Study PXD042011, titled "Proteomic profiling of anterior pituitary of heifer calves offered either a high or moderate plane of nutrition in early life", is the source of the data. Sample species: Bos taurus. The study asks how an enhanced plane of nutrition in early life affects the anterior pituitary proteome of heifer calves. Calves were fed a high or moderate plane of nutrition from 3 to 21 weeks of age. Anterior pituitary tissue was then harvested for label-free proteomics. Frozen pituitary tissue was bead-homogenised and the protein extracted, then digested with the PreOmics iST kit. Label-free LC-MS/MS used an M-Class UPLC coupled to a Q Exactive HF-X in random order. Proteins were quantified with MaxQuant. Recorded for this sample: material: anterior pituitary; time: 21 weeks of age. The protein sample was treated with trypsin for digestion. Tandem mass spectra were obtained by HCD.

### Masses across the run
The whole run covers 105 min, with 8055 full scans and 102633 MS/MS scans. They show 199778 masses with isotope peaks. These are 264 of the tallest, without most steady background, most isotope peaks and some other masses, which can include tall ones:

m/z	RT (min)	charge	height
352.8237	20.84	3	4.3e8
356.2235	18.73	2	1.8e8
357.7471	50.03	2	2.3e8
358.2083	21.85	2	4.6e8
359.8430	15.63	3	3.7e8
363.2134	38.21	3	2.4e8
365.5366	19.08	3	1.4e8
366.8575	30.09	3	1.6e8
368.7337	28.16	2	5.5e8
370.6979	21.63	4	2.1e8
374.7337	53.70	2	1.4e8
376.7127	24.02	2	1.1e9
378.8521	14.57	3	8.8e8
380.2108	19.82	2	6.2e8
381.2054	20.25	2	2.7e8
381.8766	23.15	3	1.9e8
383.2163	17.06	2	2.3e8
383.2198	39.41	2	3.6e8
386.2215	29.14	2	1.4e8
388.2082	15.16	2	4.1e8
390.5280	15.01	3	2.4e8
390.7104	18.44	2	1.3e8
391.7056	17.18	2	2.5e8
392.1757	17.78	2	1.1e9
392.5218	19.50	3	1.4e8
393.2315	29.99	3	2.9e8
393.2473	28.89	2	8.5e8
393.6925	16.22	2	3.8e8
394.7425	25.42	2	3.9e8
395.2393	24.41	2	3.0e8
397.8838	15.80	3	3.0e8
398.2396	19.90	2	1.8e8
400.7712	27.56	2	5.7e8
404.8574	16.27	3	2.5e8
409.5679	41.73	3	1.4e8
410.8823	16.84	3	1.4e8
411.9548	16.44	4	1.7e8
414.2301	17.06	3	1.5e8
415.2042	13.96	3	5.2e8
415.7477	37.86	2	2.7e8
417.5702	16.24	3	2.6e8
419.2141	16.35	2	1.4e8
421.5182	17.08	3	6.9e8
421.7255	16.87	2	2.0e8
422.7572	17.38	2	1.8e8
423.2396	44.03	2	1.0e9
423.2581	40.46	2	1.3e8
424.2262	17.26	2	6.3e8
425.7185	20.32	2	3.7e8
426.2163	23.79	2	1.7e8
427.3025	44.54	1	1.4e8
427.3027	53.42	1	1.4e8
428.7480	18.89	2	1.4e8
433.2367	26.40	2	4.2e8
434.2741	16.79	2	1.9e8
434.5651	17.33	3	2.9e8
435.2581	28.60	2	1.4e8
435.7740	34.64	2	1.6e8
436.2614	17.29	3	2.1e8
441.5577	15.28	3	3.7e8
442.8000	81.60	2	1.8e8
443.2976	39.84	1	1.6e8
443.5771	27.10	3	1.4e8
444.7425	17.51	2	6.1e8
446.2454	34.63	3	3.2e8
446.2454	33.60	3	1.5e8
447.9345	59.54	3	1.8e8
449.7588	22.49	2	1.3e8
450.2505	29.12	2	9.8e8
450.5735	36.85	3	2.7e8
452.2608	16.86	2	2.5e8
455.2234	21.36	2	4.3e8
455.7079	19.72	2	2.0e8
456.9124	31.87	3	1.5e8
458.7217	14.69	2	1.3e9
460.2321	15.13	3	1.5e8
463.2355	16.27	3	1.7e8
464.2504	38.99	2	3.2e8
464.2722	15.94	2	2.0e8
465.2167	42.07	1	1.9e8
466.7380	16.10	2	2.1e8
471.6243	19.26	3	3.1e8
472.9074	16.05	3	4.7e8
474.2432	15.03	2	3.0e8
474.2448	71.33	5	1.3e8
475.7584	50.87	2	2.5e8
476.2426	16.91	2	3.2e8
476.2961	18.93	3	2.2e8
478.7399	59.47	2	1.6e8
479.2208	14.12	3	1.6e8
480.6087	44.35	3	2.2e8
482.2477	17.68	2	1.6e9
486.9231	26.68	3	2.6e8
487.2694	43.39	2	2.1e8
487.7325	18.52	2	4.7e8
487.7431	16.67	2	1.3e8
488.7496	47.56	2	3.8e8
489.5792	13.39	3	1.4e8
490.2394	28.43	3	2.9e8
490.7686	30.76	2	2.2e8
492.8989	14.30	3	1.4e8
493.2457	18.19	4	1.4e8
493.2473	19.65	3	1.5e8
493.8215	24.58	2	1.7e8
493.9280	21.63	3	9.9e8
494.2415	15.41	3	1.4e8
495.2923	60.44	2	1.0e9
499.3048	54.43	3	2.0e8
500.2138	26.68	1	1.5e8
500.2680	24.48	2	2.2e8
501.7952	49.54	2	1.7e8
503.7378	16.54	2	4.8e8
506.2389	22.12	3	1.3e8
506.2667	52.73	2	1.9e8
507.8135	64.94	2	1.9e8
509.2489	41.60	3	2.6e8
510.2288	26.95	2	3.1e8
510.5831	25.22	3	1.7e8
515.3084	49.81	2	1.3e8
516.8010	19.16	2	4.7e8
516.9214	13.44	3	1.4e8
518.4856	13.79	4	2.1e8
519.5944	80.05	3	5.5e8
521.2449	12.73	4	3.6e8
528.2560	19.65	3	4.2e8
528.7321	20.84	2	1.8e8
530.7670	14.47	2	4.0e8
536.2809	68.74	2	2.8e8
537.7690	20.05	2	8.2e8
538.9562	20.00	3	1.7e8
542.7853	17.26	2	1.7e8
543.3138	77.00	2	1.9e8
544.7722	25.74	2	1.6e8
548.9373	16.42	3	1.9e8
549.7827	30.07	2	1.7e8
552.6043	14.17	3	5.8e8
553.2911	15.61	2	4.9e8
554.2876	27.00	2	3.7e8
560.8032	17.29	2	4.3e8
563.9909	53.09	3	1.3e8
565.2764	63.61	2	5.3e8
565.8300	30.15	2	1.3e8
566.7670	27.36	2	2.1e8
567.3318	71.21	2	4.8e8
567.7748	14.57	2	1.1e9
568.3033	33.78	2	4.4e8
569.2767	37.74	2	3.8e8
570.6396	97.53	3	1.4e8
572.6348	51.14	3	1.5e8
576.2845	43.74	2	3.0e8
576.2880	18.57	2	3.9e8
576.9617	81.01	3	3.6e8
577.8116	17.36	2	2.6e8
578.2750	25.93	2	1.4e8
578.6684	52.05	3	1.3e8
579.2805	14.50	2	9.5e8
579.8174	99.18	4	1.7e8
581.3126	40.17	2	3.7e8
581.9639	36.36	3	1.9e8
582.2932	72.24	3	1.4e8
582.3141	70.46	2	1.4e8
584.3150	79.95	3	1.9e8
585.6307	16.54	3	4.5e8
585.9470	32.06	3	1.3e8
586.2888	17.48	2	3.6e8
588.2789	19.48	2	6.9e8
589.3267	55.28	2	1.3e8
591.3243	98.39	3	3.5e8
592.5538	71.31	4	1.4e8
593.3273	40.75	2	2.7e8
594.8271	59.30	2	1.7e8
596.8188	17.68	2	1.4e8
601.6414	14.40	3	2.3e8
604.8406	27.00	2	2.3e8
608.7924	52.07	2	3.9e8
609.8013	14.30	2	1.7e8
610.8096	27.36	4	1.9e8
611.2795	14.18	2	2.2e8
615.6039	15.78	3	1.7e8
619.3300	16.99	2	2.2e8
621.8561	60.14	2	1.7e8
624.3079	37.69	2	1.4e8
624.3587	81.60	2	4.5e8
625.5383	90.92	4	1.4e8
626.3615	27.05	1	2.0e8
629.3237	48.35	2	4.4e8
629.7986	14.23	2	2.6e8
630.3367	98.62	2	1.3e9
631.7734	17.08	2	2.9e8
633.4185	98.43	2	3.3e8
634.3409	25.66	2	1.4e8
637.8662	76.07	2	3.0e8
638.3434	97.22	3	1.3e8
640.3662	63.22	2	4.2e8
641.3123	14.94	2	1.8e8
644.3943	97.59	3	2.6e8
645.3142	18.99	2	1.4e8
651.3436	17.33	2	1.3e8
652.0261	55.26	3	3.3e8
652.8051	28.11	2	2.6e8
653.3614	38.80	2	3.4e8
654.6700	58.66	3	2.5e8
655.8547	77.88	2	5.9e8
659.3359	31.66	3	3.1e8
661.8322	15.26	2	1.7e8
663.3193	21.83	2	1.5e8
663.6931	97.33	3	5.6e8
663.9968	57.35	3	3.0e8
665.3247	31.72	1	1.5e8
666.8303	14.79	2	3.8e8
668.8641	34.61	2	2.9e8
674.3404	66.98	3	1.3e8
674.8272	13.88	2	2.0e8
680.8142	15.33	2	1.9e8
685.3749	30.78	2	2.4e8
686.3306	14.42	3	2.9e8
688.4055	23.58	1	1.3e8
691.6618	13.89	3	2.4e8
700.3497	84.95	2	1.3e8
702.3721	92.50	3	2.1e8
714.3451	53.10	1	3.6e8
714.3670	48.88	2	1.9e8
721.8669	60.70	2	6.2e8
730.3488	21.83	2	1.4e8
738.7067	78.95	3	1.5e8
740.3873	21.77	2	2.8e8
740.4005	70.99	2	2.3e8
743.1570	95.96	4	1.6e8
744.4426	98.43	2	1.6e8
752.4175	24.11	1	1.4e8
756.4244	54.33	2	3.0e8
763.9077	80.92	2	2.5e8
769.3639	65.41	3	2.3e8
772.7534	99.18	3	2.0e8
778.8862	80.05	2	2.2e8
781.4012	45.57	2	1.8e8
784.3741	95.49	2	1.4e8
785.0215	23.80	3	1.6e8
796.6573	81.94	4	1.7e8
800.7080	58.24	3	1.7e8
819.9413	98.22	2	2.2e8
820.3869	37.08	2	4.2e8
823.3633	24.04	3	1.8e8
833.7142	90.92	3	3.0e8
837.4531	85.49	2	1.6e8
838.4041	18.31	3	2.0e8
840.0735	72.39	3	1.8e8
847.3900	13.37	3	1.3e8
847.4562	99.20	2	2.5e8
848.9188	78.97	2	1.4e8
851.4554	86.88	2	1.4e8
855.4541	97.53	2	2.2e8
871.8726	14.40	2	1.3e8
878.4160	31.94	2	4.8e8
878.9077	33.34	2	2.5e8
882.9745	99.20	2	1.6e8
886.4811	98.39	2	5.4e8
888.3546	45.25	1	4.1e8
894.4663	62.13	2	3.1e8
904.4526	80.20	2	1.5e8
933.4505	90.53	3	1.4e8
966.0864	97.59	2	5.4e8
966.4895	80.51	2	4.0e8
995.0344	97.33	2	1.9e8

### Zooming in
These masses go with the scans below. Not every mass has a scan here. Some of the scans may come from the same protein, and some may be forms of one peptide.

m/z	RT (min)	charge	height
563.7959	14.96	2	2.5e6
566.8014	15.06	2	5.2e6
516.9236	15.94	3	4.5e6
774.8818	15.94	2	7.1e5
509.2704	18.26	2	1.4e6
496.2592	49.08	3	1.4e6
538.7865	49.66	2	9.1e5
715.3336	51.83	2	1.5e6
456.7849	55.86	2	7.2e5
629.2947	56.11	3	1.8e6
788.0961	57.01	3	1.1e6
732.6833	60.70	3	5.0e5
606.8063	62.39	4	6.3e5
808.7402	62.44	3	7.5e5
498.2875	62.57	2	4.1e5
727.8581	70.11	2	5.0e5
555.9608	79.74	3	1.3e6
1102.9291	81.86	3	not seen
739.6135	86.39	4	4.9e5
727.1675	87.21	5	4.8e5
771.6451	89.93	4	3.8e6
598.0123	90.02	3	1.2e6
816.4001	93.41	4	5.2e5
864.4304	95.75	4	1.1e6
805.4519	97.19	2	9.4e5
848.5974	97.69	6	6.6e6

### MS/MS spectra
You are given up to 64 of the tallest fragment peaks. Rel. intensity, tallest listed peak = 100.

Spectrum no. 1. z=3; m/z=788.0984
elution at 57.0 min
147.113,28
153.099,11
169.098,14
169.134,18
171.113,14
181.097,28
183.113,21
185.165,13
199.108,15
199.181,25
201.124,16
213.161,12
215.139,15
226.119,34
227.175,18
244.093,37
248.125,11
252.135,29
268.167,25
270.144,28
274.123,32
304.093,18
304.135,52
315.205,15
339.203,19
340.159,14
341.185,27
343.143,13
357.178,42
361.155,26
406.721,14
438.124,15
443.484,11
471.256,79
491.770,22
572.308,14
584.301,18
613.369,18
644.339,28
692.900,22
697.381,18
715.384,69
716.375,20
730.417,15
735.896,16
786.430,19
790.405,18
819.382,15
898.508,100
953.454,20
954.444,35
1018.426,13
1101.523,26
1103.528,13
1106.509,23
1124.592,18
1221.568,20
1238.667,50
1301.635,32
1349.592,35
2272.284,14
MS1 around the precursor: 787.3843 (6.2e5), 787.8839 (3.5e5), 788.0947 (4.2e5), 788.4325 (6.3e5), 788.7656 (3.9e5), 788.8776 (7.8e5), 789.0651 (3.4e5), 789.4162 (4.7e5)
Ranked matches:
#1 PSAFVAAAPVAAAPTAAPAATTAAPAK [high, 90%]
Assignments: y1 147.113 | y2-NH3 201.124 | internal APT-H2O 252.135 | internal APV 268.167 | internal APT 270.144 | y3 315.205 | internal AAPV 339.203 | internal AAPT 341.185 | b7 644.339 | b8 715.384 | y8 730.417 | y10 898.508 | b13 1124.592 | y14 1238.667

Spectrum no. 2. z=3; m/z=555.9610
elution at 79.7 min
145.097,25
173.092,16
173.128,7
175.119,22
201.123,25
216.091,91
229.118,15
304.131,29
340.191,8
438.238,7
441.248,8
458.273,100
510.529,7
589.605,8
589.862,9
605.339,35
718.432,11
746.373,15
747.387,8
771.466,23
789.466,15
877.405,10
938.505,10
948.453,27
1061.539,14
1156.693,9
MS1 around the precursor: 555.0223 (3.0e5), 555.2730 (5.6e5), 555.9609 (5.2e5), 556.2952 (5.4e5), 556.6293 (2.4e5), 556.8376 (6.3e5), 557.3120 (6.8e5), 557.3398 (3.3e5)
Ranked matches:
#1 KPLEDYMALFPSVR [high, 90%]
Assignments: y1 175.119 | y4-NH3 441.248 | y4 458.273 | y5 605.339 | y6 718.432 | b6 746.373 | y7-H2O 771.466 | y7 789.466 | b7 877.405 | b8 948.453 | b9 1061.539

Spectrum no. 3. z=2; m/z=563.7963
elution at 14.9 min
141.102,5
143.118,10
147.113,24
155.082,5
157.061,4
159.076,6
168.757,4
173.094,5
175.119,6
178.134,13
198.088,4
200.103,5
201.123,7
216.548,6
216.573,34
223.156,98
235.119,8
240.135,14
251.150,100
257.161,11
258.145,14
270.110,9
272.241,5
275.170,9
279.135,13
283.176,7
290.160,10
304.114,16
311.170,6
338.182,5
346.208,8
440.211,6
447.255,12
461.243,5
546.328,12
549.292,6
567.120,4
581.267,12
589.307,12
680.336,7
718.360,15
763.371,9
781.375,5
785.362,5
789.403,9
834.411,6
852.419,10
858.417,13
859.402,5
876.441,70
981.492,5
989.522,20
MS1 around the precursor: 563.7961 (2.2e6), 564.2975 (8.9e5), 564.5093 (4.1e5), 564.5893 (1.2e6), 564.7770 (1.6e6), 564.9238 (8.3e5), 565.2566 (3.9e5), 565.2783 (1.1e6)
Ranked matches:
#1 HLSAGDVTAQK [very high, 99%]
Assignments: y1 147.113 | internal TA-H2O 155.082 | internal SA 159.076 | internal TA 173.094 | internal AQ 200.103 | internal LS 201.123 | a2 223.156 | b2 251.150 | y2-H2O 257.161 | y2-NH3 258.145 | y2 275.170 | b3 338.182 | y3 346.208 | y4 447.255 | y5 546.328 | b6 581.267 | b7 680.336 | b8-H2O 763.371 | b8 781.375 | y8 789.403 | b9-H2O 834.411 | b9 852.419 | y9 876.441 | y10 989.522

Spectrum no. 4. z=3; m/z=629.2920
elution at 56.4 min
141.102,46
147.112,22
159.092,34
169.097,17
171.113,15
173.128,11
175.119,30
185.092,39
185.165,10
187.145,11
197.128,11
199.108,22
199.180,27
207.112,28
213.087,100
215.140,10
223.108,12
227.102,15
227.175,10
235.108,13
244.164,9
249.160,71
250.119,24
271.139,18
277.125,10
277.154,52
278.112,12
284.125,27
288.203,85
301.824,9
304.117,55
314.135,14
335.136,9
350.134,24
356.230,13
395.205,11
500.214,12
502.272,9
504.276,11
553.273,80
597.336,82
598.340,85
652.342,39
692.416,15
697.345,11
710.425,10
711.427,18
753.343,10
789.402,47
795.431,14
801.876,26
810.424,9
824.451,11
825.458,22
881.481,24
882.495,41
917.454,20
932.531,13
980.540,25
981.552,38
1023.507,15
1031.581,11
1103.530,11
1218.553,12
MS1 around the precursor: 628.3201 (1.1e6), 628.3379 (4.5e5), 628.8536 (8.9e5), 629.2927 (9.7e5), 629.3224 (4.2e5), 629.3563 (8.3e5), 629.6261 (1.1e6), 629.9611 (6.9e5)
Ranked matches:
#1 APDPTWDWQHVGTGYR [very high, 99%]
Assignments: a2 141.102 | immonium W 159.092 | b2 169.097 | y1 175.119 | b3 284.125 | internal DPT 314.135 | y3 395.205 | internal DPTW 500.214 | y5 553.273 | y6 652.342 | y12^2+ 753.343 | y7 789.402 | y13^2+ 801.876 | y8 917.454 | y9 1103.530 | y10 1218.553

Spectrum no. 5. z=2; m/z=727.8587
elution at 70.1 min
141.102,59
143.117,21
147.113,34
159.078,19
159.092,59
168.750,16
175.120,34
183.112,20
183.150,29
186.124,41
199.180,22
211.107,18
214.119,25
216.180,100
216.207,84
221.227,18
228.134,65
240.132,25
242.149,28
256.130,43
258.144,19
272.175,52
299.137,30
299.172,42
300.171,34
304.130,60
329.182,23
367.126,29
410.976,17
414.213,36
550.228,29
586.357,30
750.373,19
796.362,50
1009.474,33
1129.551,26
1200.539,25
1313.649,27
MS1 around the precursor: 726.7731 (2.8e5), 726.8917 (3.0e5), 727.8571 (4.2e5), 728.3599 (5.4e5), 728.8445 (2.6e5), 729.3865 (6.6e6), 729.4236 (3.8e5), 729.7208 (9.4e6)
Ranked matches:
#1 LNAFNVFVC[Carbamidomethyl]DQK [very high, 99%]
Assignments: y1 147.113 | b2-NH3 211.107 | b2 228.134 | y2-NH3 258.144 | b3 299.172 | y4 550.228 | y6 796.362 | y8 1009.474

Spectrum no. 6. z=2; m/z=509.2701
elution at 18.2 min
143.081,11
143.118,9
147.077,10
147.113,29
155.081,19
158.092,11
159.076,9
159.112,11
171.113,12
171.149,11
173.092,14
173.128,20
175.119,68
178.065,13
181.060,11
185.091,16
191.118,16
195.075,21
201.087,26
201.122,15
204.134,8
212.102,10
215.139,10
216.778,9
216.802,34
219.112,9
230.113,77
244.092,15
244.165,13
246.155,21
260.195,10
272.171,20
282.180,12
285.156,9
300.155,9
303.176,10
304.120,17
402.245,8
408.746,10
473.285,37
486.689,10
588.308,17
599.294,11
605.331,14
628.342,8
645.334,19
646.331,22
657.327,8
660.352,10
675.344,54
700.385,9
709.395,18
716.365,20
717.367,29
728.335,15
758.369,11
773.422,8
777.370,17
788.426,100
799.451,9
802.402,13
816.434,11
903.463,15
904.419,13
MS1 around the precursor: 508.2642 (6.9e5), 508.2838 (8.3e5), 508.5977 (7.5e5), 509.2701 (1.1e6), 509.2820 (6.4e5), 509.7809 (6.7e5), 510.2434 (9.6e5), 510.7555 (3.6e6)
Ranked matches:
#1 TQLSDAVQR [very high, 99%]
Assignments: y1-NH3 158.092 | y1 175.119 | b2-H2O 212.102 | b2 230.113 | y2 303.176 | y3 402.245 | y4 473.285 | y5 588.308 | y6-H2O 657.327 | y6 675.344 | y7 788.426

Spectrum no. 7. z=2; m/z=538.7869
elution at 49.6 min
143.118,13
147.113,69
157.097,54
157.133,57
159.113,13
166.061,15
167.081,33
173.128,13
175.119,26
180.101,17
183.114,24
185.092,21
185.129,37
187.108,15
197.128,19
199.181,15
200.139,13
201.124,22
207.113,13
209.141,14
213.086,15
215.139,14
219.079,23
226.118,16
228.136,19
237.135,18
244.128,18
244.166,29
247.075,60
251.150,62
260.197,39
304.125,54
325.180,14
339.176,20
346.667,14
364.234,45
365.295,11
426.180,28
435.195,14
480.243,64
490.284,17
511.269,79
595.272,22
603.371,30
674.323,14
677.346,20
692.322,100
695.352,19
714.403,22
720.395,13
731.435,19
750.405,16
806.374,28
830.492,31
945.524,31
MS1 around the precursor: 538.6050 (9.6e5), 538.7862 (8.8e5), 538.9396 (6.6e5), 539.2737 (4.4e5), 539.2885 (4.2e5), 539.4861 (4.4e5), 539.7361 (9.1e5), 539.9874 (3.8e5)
Ranked matches:
#1 MDVQLTELK [very high, 99%]
Assignments: y1 147.113 | a2 219.079 | y4-NH3^2+ 237.135 | b2 247.075 | y2 260.197 | y4 490.284 | y5 603.371 | y6-NH3 714.403 | y6 731.435 | y7 830.492 | y8 945.524

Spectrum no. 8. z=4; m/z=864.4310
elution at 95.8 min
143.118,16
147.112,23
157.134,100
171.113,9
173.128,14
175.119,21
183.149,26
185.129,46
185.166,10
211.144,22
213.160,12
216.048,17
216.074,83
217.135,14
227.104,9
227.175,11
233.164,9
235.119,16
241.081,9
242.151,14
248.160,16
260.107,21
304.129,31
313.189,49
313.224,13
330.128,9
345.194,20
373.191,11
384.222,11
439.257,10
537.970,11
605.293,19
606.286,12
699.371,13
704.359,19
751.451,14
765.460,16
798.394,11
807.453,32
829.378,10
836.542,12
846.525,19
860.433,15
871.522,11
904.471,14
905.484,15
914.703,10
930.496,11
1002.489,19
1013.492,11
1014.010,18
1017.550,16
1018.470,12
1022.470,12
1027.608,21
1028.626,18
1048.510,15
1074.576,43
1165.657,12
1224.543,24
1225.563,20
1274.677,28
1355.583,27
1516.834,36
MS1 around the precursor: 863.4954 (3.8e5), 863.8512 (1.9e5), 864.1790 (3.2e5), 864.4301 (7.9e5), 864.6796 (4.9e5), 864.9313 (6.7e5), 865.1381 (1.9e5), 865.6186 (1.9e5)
Ranked matches:
#1 ALQAEEMEQANHEITFSLHSLGLSLVNNETK at M+1 [high, 90%]
Assignments: y1 147.112 | a2 157.134 | b2 185.129 | y2 248.160 | b3 313.189 | internal AEE 330.128 | b4 384.222 | y15^3+ 537.970 | y5 605.293 | y6 704.359 | y8 904.471 | y17^2+ 930.496 | y9 1017.550 | y10 1074.576 | y12 1274.677

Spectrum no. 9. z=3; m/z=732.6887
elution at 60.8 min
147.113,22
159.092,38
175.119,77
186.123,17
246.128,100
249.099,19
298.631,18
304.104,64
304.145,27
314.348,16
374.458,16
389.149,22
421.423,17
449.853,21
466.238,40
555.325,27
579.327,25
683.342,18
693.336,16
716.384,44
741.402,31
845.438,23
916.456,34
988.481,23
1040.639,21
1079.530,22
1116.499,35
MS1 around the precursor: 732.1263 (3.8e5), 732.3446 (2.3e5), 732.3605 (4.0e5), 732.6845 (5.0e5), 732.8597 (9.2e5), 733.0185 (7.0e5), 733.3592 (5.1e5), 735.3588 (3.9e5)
Ranked matches:
#1 RVAEVWMDEYAEHIYQR at M+1 [high, 90%]
Assignments: immonium W 159.092 | y1 175.119 | y3 466.238 | b5 555.325 | y4 579.327 | y5 716.384 | b6 741.402 | y6 845.438 | y7 916.456 | y8 1079.530 | b9 1116.499

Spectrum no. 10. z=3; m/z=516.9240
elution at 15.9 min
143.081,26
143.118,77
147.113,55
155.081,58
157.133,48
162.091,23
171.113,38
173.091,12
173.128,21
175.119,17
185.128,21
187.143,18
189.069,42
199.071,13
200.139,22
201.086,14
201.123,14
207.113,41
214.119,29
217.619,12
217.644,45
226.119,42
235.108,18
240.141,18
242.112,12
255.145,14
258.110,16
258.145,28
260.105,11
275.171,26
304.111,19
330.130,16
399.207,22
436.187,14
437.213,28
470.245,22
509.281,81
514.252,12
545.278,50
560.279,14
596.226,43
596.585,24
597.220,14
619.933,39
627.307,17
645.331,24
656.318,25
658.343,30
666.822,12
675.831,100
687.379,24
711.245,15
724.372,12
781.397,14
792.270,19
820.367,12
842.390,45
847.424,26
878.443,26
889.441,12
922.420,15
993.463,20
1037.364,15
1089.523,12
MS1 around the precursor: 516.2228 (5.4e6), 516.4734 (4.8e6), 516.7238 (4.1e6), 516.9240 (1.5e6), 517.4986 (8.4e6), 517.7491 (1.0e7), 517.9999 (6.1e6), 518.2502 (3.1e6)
Ranked matches:
#1 FSPGAPGGPGSQPHQK [very high, 99%]
Assignments: y1 147.113 | a2 207.113 | internal PGA 226.119 | b2 235.108 | internal SPG 242.112 | y4^2+ 255.145 | y2-NH3 258.145 | y2 275.171 | internal PGAPGG 437.213 | y4 509.281 | y11^2+ 545.278 | y6 724.372 | y7 781.397 | y8 878.443

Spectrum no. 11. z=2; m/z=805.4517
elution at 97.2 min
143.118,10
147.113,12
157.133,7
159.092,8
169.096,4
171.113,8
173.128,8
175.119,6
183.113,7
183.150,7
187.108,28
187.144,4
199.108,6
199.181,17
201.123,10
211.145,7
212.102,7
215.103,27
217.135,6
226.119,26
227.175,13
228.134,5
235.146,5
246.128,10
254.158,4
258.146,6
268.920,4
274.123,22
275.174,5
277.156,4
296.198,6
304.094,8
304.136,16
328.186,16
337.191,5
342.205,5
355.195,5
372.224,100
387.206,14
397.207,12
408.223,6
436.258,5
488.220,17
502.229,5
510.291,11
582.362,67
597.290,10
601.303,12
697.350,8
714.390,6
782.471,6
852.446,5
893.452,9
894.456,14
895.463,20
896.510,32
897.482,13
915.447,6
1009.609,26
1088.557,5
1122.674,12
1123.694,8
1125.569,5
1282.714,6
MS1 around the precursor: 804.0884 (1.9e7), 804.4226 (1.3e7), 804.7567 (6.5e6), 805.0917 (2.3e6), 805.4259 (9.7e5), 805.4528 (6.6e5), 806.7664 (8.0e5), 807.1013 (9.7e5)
Ranked matches:
#1 DVLC[Carbamidomethyl]LINSIPLPQK [very high, 99%]
Assignments: y1 147.113 | internal SI-CO 173.128 | internal SI-H2O 183.113 | internal IP-CO 183.150 | a2 187.108 | internal LI-CO 199.181 | internal SI 201.123 | internal IP 211.145 | b2 215.103 | internal PQ 226.119 | internal LI 227.175 | internal IN 228.134 | internal LC[Carbamidomethyl]-CO 246.128 | y2-NH3 258.146 | internal LC[Carbamidomethyl] 274.123 | y2 275.174 | b3 328.186 | y3-NH3 355.195 | y3 372.224 | internal LC[Carbamidomethyl]L 387.206 | internal PLPQ 436.258 | b4 488.220 | y5 582.362 | b5 601.303 | b6 714.390 | y7 782.471 | y8 896.510 | b8 915.447 | y9 1009.609 | y10 1122.674 | y11 1282.714

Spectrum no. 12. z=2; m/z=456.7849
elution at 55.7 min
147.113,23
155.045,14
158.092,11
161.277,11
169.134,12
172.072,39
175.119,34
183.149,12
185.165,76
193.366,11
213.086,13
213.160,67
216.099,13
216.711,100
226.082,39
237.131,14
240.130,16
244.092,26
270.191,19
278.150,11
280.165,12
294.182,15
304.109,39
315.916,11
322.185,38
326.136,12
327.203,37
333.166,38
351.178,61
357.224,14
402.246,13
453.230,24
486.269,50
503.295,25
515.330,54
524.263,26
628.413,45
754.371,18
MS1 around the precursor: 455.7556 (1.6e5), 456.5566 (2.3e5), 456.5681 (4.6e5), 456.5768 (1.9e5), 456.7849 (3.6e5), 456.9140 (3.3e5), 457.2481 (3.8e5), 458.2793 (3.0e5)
Ranked matches:
#1 GNLLINIR [high, 90%]
Assignments: b2-NH3 155.045 | y1-NH3 158.092 | b2 172.072 | y1 175.119 | y2-H2O 270.191 | y3 402.246 | y4 515.330 | y5 628.413

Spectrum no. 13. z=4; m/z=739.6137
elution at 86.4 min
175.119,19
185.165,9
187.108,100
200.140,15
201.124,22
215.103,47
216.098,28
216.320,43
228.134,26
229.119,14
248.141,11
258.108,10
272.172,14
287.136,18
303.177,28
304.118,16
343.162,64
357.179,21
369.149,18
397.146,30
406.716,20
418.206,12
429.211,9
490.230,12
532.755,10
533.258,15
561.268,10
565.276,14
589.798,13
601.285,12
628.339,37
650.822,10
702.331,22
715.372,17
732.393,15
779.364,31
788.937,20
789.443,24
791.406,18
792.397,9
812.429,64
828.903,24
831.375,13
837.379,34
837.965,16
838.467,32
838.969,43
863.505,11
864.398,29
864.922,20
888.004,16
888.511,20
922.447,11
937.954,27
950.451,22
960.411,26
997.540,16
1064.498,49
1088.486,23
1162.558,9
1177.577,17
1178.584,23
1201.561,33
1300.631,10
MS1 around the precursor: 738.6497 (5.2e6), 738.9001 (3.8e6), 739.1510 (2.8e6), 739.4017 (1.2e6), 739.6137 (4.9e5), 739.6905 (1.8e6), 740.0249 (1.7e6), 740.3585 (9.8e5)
Ranked matches:
#1 SQALEDERLTDLVPVSHFWDQSEPR at M+1 [low, 45%]
#2 none of these [low, 55%]
Assignments: y1 175.119 | b2 216.098 | y2 272.172 | b3 287.136 | y8^2+ 532.755 | y8^2+ isotope 533.258 | y9^2+ 601.285 | y13^2+ 792.397 | y8 1064.498 | y9 1201.561

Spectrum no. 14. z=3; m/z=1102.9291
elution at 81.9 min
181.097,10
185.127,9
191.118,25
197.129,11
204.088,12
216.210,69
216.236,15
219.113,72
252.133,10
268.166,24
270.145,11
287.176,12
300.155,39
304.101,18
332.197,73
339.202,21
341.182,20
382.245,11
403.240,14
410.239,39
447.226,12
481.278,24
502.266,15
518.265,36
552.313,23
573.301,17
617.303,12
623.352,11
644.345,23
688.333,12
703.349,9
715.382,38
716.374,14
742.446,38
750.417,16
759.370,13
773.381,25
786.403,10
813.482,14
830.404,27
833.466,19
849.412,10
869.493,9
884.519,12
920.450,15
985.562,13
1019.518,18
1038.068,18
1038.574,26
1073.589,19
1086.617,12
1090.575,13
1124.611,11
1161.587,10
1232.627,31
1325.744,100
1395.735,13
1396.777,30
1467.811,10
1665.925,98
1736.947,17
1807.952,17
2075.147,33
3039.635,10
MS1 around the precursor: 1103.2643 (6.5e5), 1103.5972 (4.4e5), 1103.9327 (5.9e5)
Ranked matches:
#1 AFLADPSAFVAAAPVAAAPTAAPAATTAAPAKVEAK [very high, 99%]
Assignments: internal LA 185.127 | a2 191.118 | internal PV 197.129 | b2 219.113 | internal APT-H2O 252.133 | internal APV 268.166 | internal APT 270.145 | internal LAD 300.155 | b3 332.197 | internal AAPV 339.202 | internal AAPT 341.182 | b4 403.240 | internal PVAAA 410.239 | internal FLAD 447.226 | internal PSAFV 502.266 | b5 518.265 | internal PSAFVA 573.301 | y7 742.446 | b8 773.381 | y8 813.482 | y18^2+ 833.466 | y9 884.519 | b9 920.450 | y10 985.562 | b10 1019.518 | y23^2+ 1038.068 | y23^2+ isotope 1038.574 | y24^2+ 1073.589 | y11 1086.617 | b12 1161.587 | b13 1232.627 | y14 1325.744 | y15 1396.777 | y16 1467.811 | y18 1665.925 | y19 1736.947 | y23 2075.147

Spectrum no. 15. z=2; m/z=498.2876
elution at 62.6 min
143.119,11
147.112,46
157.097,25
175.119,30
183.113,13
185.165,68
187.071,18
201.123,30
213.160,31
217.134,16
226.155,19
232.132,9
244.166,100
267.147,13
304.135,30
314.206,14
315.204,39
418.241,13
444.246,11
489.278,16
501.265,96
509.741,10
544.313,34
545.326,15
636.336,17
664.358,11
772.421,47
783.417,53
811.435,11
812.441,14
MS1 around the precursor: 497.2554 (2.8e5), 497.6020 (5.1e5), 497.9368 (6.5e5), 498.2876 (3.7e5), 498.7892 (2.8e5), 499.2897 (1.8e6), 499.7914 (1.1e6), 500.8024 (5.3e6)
Ranked matches:
#1 IVFFAGVSR [very high, 99%]
Assignments: y1 175.119 | a2 185.165 | b2 213.160 | y4 418.241 | y5 489.278 | y7 783.417

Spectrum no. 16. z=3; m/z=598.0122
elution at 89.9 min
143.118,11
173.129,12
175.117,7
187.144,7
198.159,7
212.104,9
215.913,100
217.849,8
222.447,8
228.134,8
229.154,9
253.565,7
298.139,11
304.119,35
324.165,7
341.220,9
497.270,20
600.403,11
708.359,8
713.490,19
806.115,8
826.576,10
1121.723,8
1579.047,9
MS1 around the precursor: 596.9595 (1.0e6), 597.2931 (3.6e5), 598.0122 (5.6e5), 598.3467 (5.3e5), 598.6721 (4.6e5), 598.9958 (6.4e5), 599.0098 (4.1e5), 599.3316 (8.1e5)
Ranked matches:
#1 KAPEAPNEELINLLLK [high, 90%]
Assignments: y3^2+ 187.144 | internal APE 298.139 | internal LIN 341.220 | b5 497.270 | y5 600.403 | b7 708.359 | y6 713.490 | y7 826.576

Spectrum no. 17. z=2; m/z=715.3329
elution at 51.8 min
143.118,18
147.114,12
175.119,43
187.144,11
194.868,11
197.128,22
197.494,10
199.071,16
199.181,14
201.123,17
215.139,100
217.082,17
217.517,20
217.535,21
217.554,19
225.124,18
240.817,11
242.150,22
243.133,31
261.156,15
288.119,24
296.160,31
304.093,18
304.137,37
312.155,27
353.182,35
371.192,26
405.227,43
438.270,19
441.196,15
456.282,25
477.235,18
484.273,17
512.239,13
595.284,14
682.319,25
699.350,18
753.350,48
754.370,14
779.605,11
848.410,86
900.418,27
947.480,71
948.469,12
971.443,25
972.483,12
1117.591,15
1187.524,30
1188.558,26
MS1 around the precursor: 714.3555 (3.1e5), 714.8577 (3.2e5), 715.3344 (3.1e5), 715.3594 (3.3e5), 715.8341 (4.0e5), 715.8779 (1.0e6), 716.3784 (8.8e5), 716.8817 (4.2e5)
Ranked matches:
#1 EISEAFASTGFDR [very high, 99%]
Assignments: y1 175.119 | a2 215.139 | b2-H2O 225.124 | b2 243.133 | internal SEA 288.119 | b3-H2O 312.155 | b4-H2O 441.196 | y9-H2O^2+ 477.235 | b5-H2O 512.239 | y5 595.284 | y6 682.319 | y7 753.350 | y8 900.418 | y9 971.443 | y11 1187.524

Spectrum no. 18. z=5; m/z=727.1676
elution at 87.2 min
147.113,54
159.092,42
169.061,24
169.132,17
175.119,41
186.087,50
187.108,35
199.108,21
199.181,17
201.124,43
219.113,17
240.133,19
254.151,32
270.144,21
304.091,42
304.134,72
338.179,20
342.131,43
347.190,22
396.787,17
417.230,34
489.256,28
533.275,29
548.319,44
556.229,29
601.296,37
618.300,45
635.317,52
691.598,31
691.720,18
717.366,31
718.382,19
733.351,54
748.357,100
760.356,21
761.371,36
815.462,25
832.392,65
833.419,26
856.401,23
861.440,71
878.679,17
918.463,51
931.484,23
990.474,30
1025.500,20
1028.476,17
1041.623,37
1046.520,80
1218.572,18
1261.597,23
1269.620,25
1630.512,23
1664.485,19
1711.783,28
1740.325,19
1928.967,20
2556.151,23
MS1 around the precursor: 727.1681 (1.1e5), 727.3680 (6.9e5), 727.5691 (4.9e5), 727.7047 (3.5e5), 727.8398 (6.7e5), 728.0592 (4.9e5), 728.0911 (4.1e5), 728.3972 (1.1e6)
Ranked matches:
#1 LTRDDFLGQVDIPLSHLPTEDPTMERPYTFK [high, 90%]
Assignments: y1 147.113 | internal LSH 338.179 | internal PLSHL 548.319 | b5 601.296 | y10^2+ 635.317 | b6 748.357 | y14^2+ 856.401 | b7 861.440 | b8 918.463 | b27^3+ 1025.500 | b9 1046.520 | y10 1269.620 | y14 1711.783

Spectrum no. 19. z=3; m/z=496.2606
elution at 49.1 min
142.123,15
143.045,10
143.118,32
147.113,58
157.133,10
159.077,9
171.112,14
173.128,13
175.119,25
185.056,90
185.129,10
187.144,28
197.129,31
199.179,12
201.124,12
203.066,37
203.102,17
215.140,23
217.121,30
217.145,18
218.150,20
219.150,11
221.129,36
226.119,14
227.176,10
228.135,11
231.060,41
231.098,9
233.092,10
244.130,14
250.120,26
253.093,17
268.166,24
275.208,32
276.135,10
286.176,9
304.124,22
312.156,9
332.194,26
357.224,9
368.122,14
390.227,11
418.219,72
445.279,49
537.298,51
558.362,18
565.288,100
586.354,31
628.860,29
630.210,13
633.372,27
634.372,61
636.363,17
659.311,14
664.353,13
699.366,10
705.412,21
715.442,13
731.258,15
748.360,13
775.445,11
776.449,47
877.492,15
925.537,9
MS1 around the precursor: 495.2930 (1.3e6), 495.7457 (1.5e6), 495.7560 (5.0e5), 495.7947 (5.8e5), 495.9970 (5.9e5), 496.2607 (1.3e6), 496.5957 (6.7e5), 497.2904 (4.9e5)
Ranked matches:
#1 DDSLRPNMILNAK [very high, 99%]
Assignments: y1 147.113 | y2-NH3 201.124 | a2 203.066 | y2 218.150 | b2 231.060 | y3 332.194 | y4 445.279 | y5 558.362 | y11^2+ 628.860

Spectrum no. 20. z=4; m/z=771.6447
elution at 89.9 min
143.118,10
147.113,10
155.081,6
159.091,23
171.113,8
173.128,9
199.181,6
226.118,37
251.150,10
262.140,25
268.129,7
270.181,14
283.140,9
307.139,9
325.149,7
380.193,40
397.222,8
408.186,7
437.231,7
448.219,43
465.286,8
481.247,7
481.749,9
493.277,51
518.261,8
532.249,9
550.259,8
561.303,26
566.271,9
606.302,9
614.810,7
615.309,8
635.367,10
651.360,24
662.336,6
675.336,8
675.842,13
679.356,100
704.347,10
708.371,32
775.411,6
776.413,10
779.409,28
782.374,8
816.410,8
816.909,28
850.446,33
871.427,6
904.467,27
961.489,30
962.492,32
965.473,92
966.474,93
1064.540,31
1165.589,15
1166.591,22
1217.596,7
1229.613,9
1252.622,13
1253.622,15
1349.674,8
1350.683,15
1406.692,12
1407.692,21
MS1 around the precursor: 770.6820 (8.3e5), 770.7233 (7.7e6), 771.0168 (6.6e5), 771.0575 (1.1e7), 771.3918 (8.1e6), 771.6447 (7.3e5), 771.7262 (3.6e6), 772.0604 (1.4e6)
Ranked matches:
#1 HEILQSHGQDAELSGTLSLVLTQC[Carbamidomethyl]C[Carbamidomethyl]KR at M+3 [low, 40%]
#2 none of these [low, 60%]
Assignments: b3 380.193 | b4 493.277 | b17^3+ 606.302 | b6 708.371 | y7 965.473 | y7 isotope 966.474 | y8 1064.540 | b22^2+ 1165.589 | b23^2+ 1229.613 | y25^2+ 1407.692

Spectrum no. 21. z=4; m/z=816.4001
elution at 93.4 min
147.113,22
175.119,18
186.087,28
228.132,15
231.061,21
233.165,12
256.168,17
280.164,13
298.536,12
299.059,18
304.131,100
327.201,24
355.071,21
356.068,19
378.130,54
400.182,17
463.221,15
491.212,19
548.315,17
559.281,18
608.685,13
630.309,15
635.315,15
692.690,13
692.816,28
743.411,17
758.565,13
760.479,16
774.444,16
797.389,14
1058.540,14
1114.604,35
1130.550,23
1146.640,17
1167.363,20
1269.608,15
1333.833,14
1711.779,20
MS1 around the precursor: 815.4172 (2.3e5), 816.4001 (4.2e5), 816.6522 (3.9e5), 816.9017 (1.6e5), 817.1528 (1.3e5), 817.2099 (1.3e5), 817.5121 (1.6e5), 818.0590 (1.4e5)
Ranked matches:
#1 DDFLGQVDIPLSHLPTEDPTMERPYTFK at M+1 [low, 60%]
#2 none of these [low, 40%]
Assignments: y1 147.113 | b2 231.061 | b3 378.130 | internal GQVD 400.182 | b4 491.212 | internal PLSHL 548.315 | y10^2+ 635.315 | y10 1269.608 | y14 1711.779

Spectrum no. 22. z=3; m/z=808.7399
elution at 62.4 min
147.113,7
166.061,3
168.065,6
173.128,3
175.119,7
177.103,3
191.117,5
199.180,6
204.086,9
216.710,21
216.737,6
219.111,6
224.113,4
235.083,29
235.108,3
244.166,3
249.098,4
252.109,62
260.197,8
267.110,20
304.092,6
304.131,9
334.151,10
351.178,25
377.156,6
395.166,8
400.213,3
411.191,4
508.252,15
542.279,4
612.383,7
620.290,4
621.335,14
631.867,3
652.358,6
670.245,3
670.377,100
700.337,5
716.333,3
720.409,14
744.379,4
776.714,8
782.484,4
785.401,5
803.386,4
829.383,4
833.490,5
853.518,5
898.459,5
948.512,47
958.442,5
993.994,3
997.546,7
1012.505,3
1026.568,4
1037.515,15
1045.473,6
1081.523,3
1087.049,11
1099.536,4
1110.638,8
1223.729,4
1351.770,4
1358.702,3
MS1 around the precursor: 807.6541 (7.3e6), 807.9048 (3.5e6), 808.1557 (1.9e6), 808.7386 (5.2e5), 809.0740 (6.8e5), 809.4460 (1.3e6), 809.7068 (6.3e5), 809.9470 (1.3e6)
Ranked matches:
#1 NHVSQAIYLLANRDESYQFR [high, 90%]
Assignments: y1 175.119 | a2 224.113 | b2-NH3 235.083 | b2 252.109 | b3-NH3 334.151 | b3 351.178 | b6-NH3 620.290 | y5 700.337 | y6 829.383 | y16^2+ 993.994 | y17^2+ 1037.515 | y18^2+ 1087.049
Probably mixed in: HEQILVLDPPTDLK, 2+, precursor 809.45. Ions: y1 147.113 | y2 260.197 | b2 267.110 | b3 395.166 | b4 508.252 | b5 621.335 | y6 670.377 | y7 785.401 | b7 833.490 | b8 948.512 | y10 1110.638 | y11 1223.729

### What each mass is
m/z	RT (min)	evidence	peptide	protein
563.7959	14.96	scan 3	HLSAGDVTAQK	GALNT10
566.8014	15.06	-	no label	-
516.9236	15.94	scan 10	FSPGAPGGPGSQPHQK	ZYX
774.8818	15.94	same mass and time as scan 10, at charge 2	FSPGAPGGPGSQPHQK	ZYX
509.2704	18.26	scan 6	TQLSDAVQR	TSNARE1
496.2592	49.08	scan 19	DDSLRPNMILNAK	VPS13C
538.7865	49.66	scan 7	MDVQLTELK	VPS13C
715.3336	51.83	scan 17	EISEAFASTGFDR	BCL2L13
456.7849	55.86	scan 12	GNLLINIR	IGF1R
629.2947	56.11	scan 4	APDPTWDWQHVGTGYR	NOL3
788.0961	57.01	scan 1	PSAFVAAAPVAAAPTAAPAATTAAPAK	a variant or close relative of RPLP0
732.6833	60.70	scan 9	RVAEVWMDEYAEHIYQR at M+1	GALNT10
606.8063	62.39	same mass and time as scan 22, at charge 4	NHVSQAIYLLANRDESYQFR	ROGDI
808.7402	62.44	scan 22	NHVSQAIYLLANRDESYQFR	ROGDI
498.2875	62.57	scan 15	IVFFAGVSR	IFT140
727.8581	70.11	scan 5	LNAFNVFVC[Carbamidomethyl]DQK	VPS13C
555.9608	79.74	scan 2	KPLEDYMALFPSVR	GALNT10
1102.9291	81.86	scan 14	AFLADPSAFVAAAPVAAAPTAAPAATTAAPAKVEAK	a variant or close relative of RPLP0
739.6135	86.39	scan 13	SQALEDERLTDLVPVSHFWDQSEPR at M+1 (only a guess)	IFT140, if the peptide is right
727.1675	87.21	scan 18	LTRDDFLGQVDIPLSHLPTEDPTMERPYTFK	NEDD4L
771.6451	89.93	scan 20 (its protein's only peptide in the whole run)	HEILQSHGQDAELSGTLSLVLTQC[Carbamidomethyl]C[Carbamidomethyl]KR at M+3 (only a guess)	RMND5A, if the peptide is right (rests on one peptide)
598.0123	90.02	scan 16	KAPEAPNEELINLLLK	VPS13C
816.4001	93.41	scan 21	DDFLGQVDIPLSHLPTEDPTMERPYTFK at M+1 (uncertain)	NEDD4L, if the peptide is right
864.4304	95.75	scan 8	ALQAEEMEQANHEITFSLHSLGLSLVNNETK at M+1	VPS13C
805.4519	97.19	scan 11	DVLC[Carbamidomethyl]LINSIPLPQK	VPS13C
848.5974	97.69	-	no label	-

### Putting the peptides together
- Scans 1 and 14: 2 peptides of Large ribosomal subunit protein uL10 (RPLP0, Q95140) or of its close relatives.
- Scans 2, 3 and 9: 3 peptides of Polypeptide N-acetylgalactosaminyltransferase (GALNT10, F1N554). These scans cover residues 194-207, 392-408 and 414-424 of its 603 residues.
- Scans 5, 7, 8, 11, 16 and 19: 6 peptides of Vacuolar protein sorting 13 homolog C (VPS13C, E1BPX1). These scans cover residues 824-837, 899-914, 1292-1300, 1604-1615, 2094-2106 and 3074-3104 of its 3753 residues.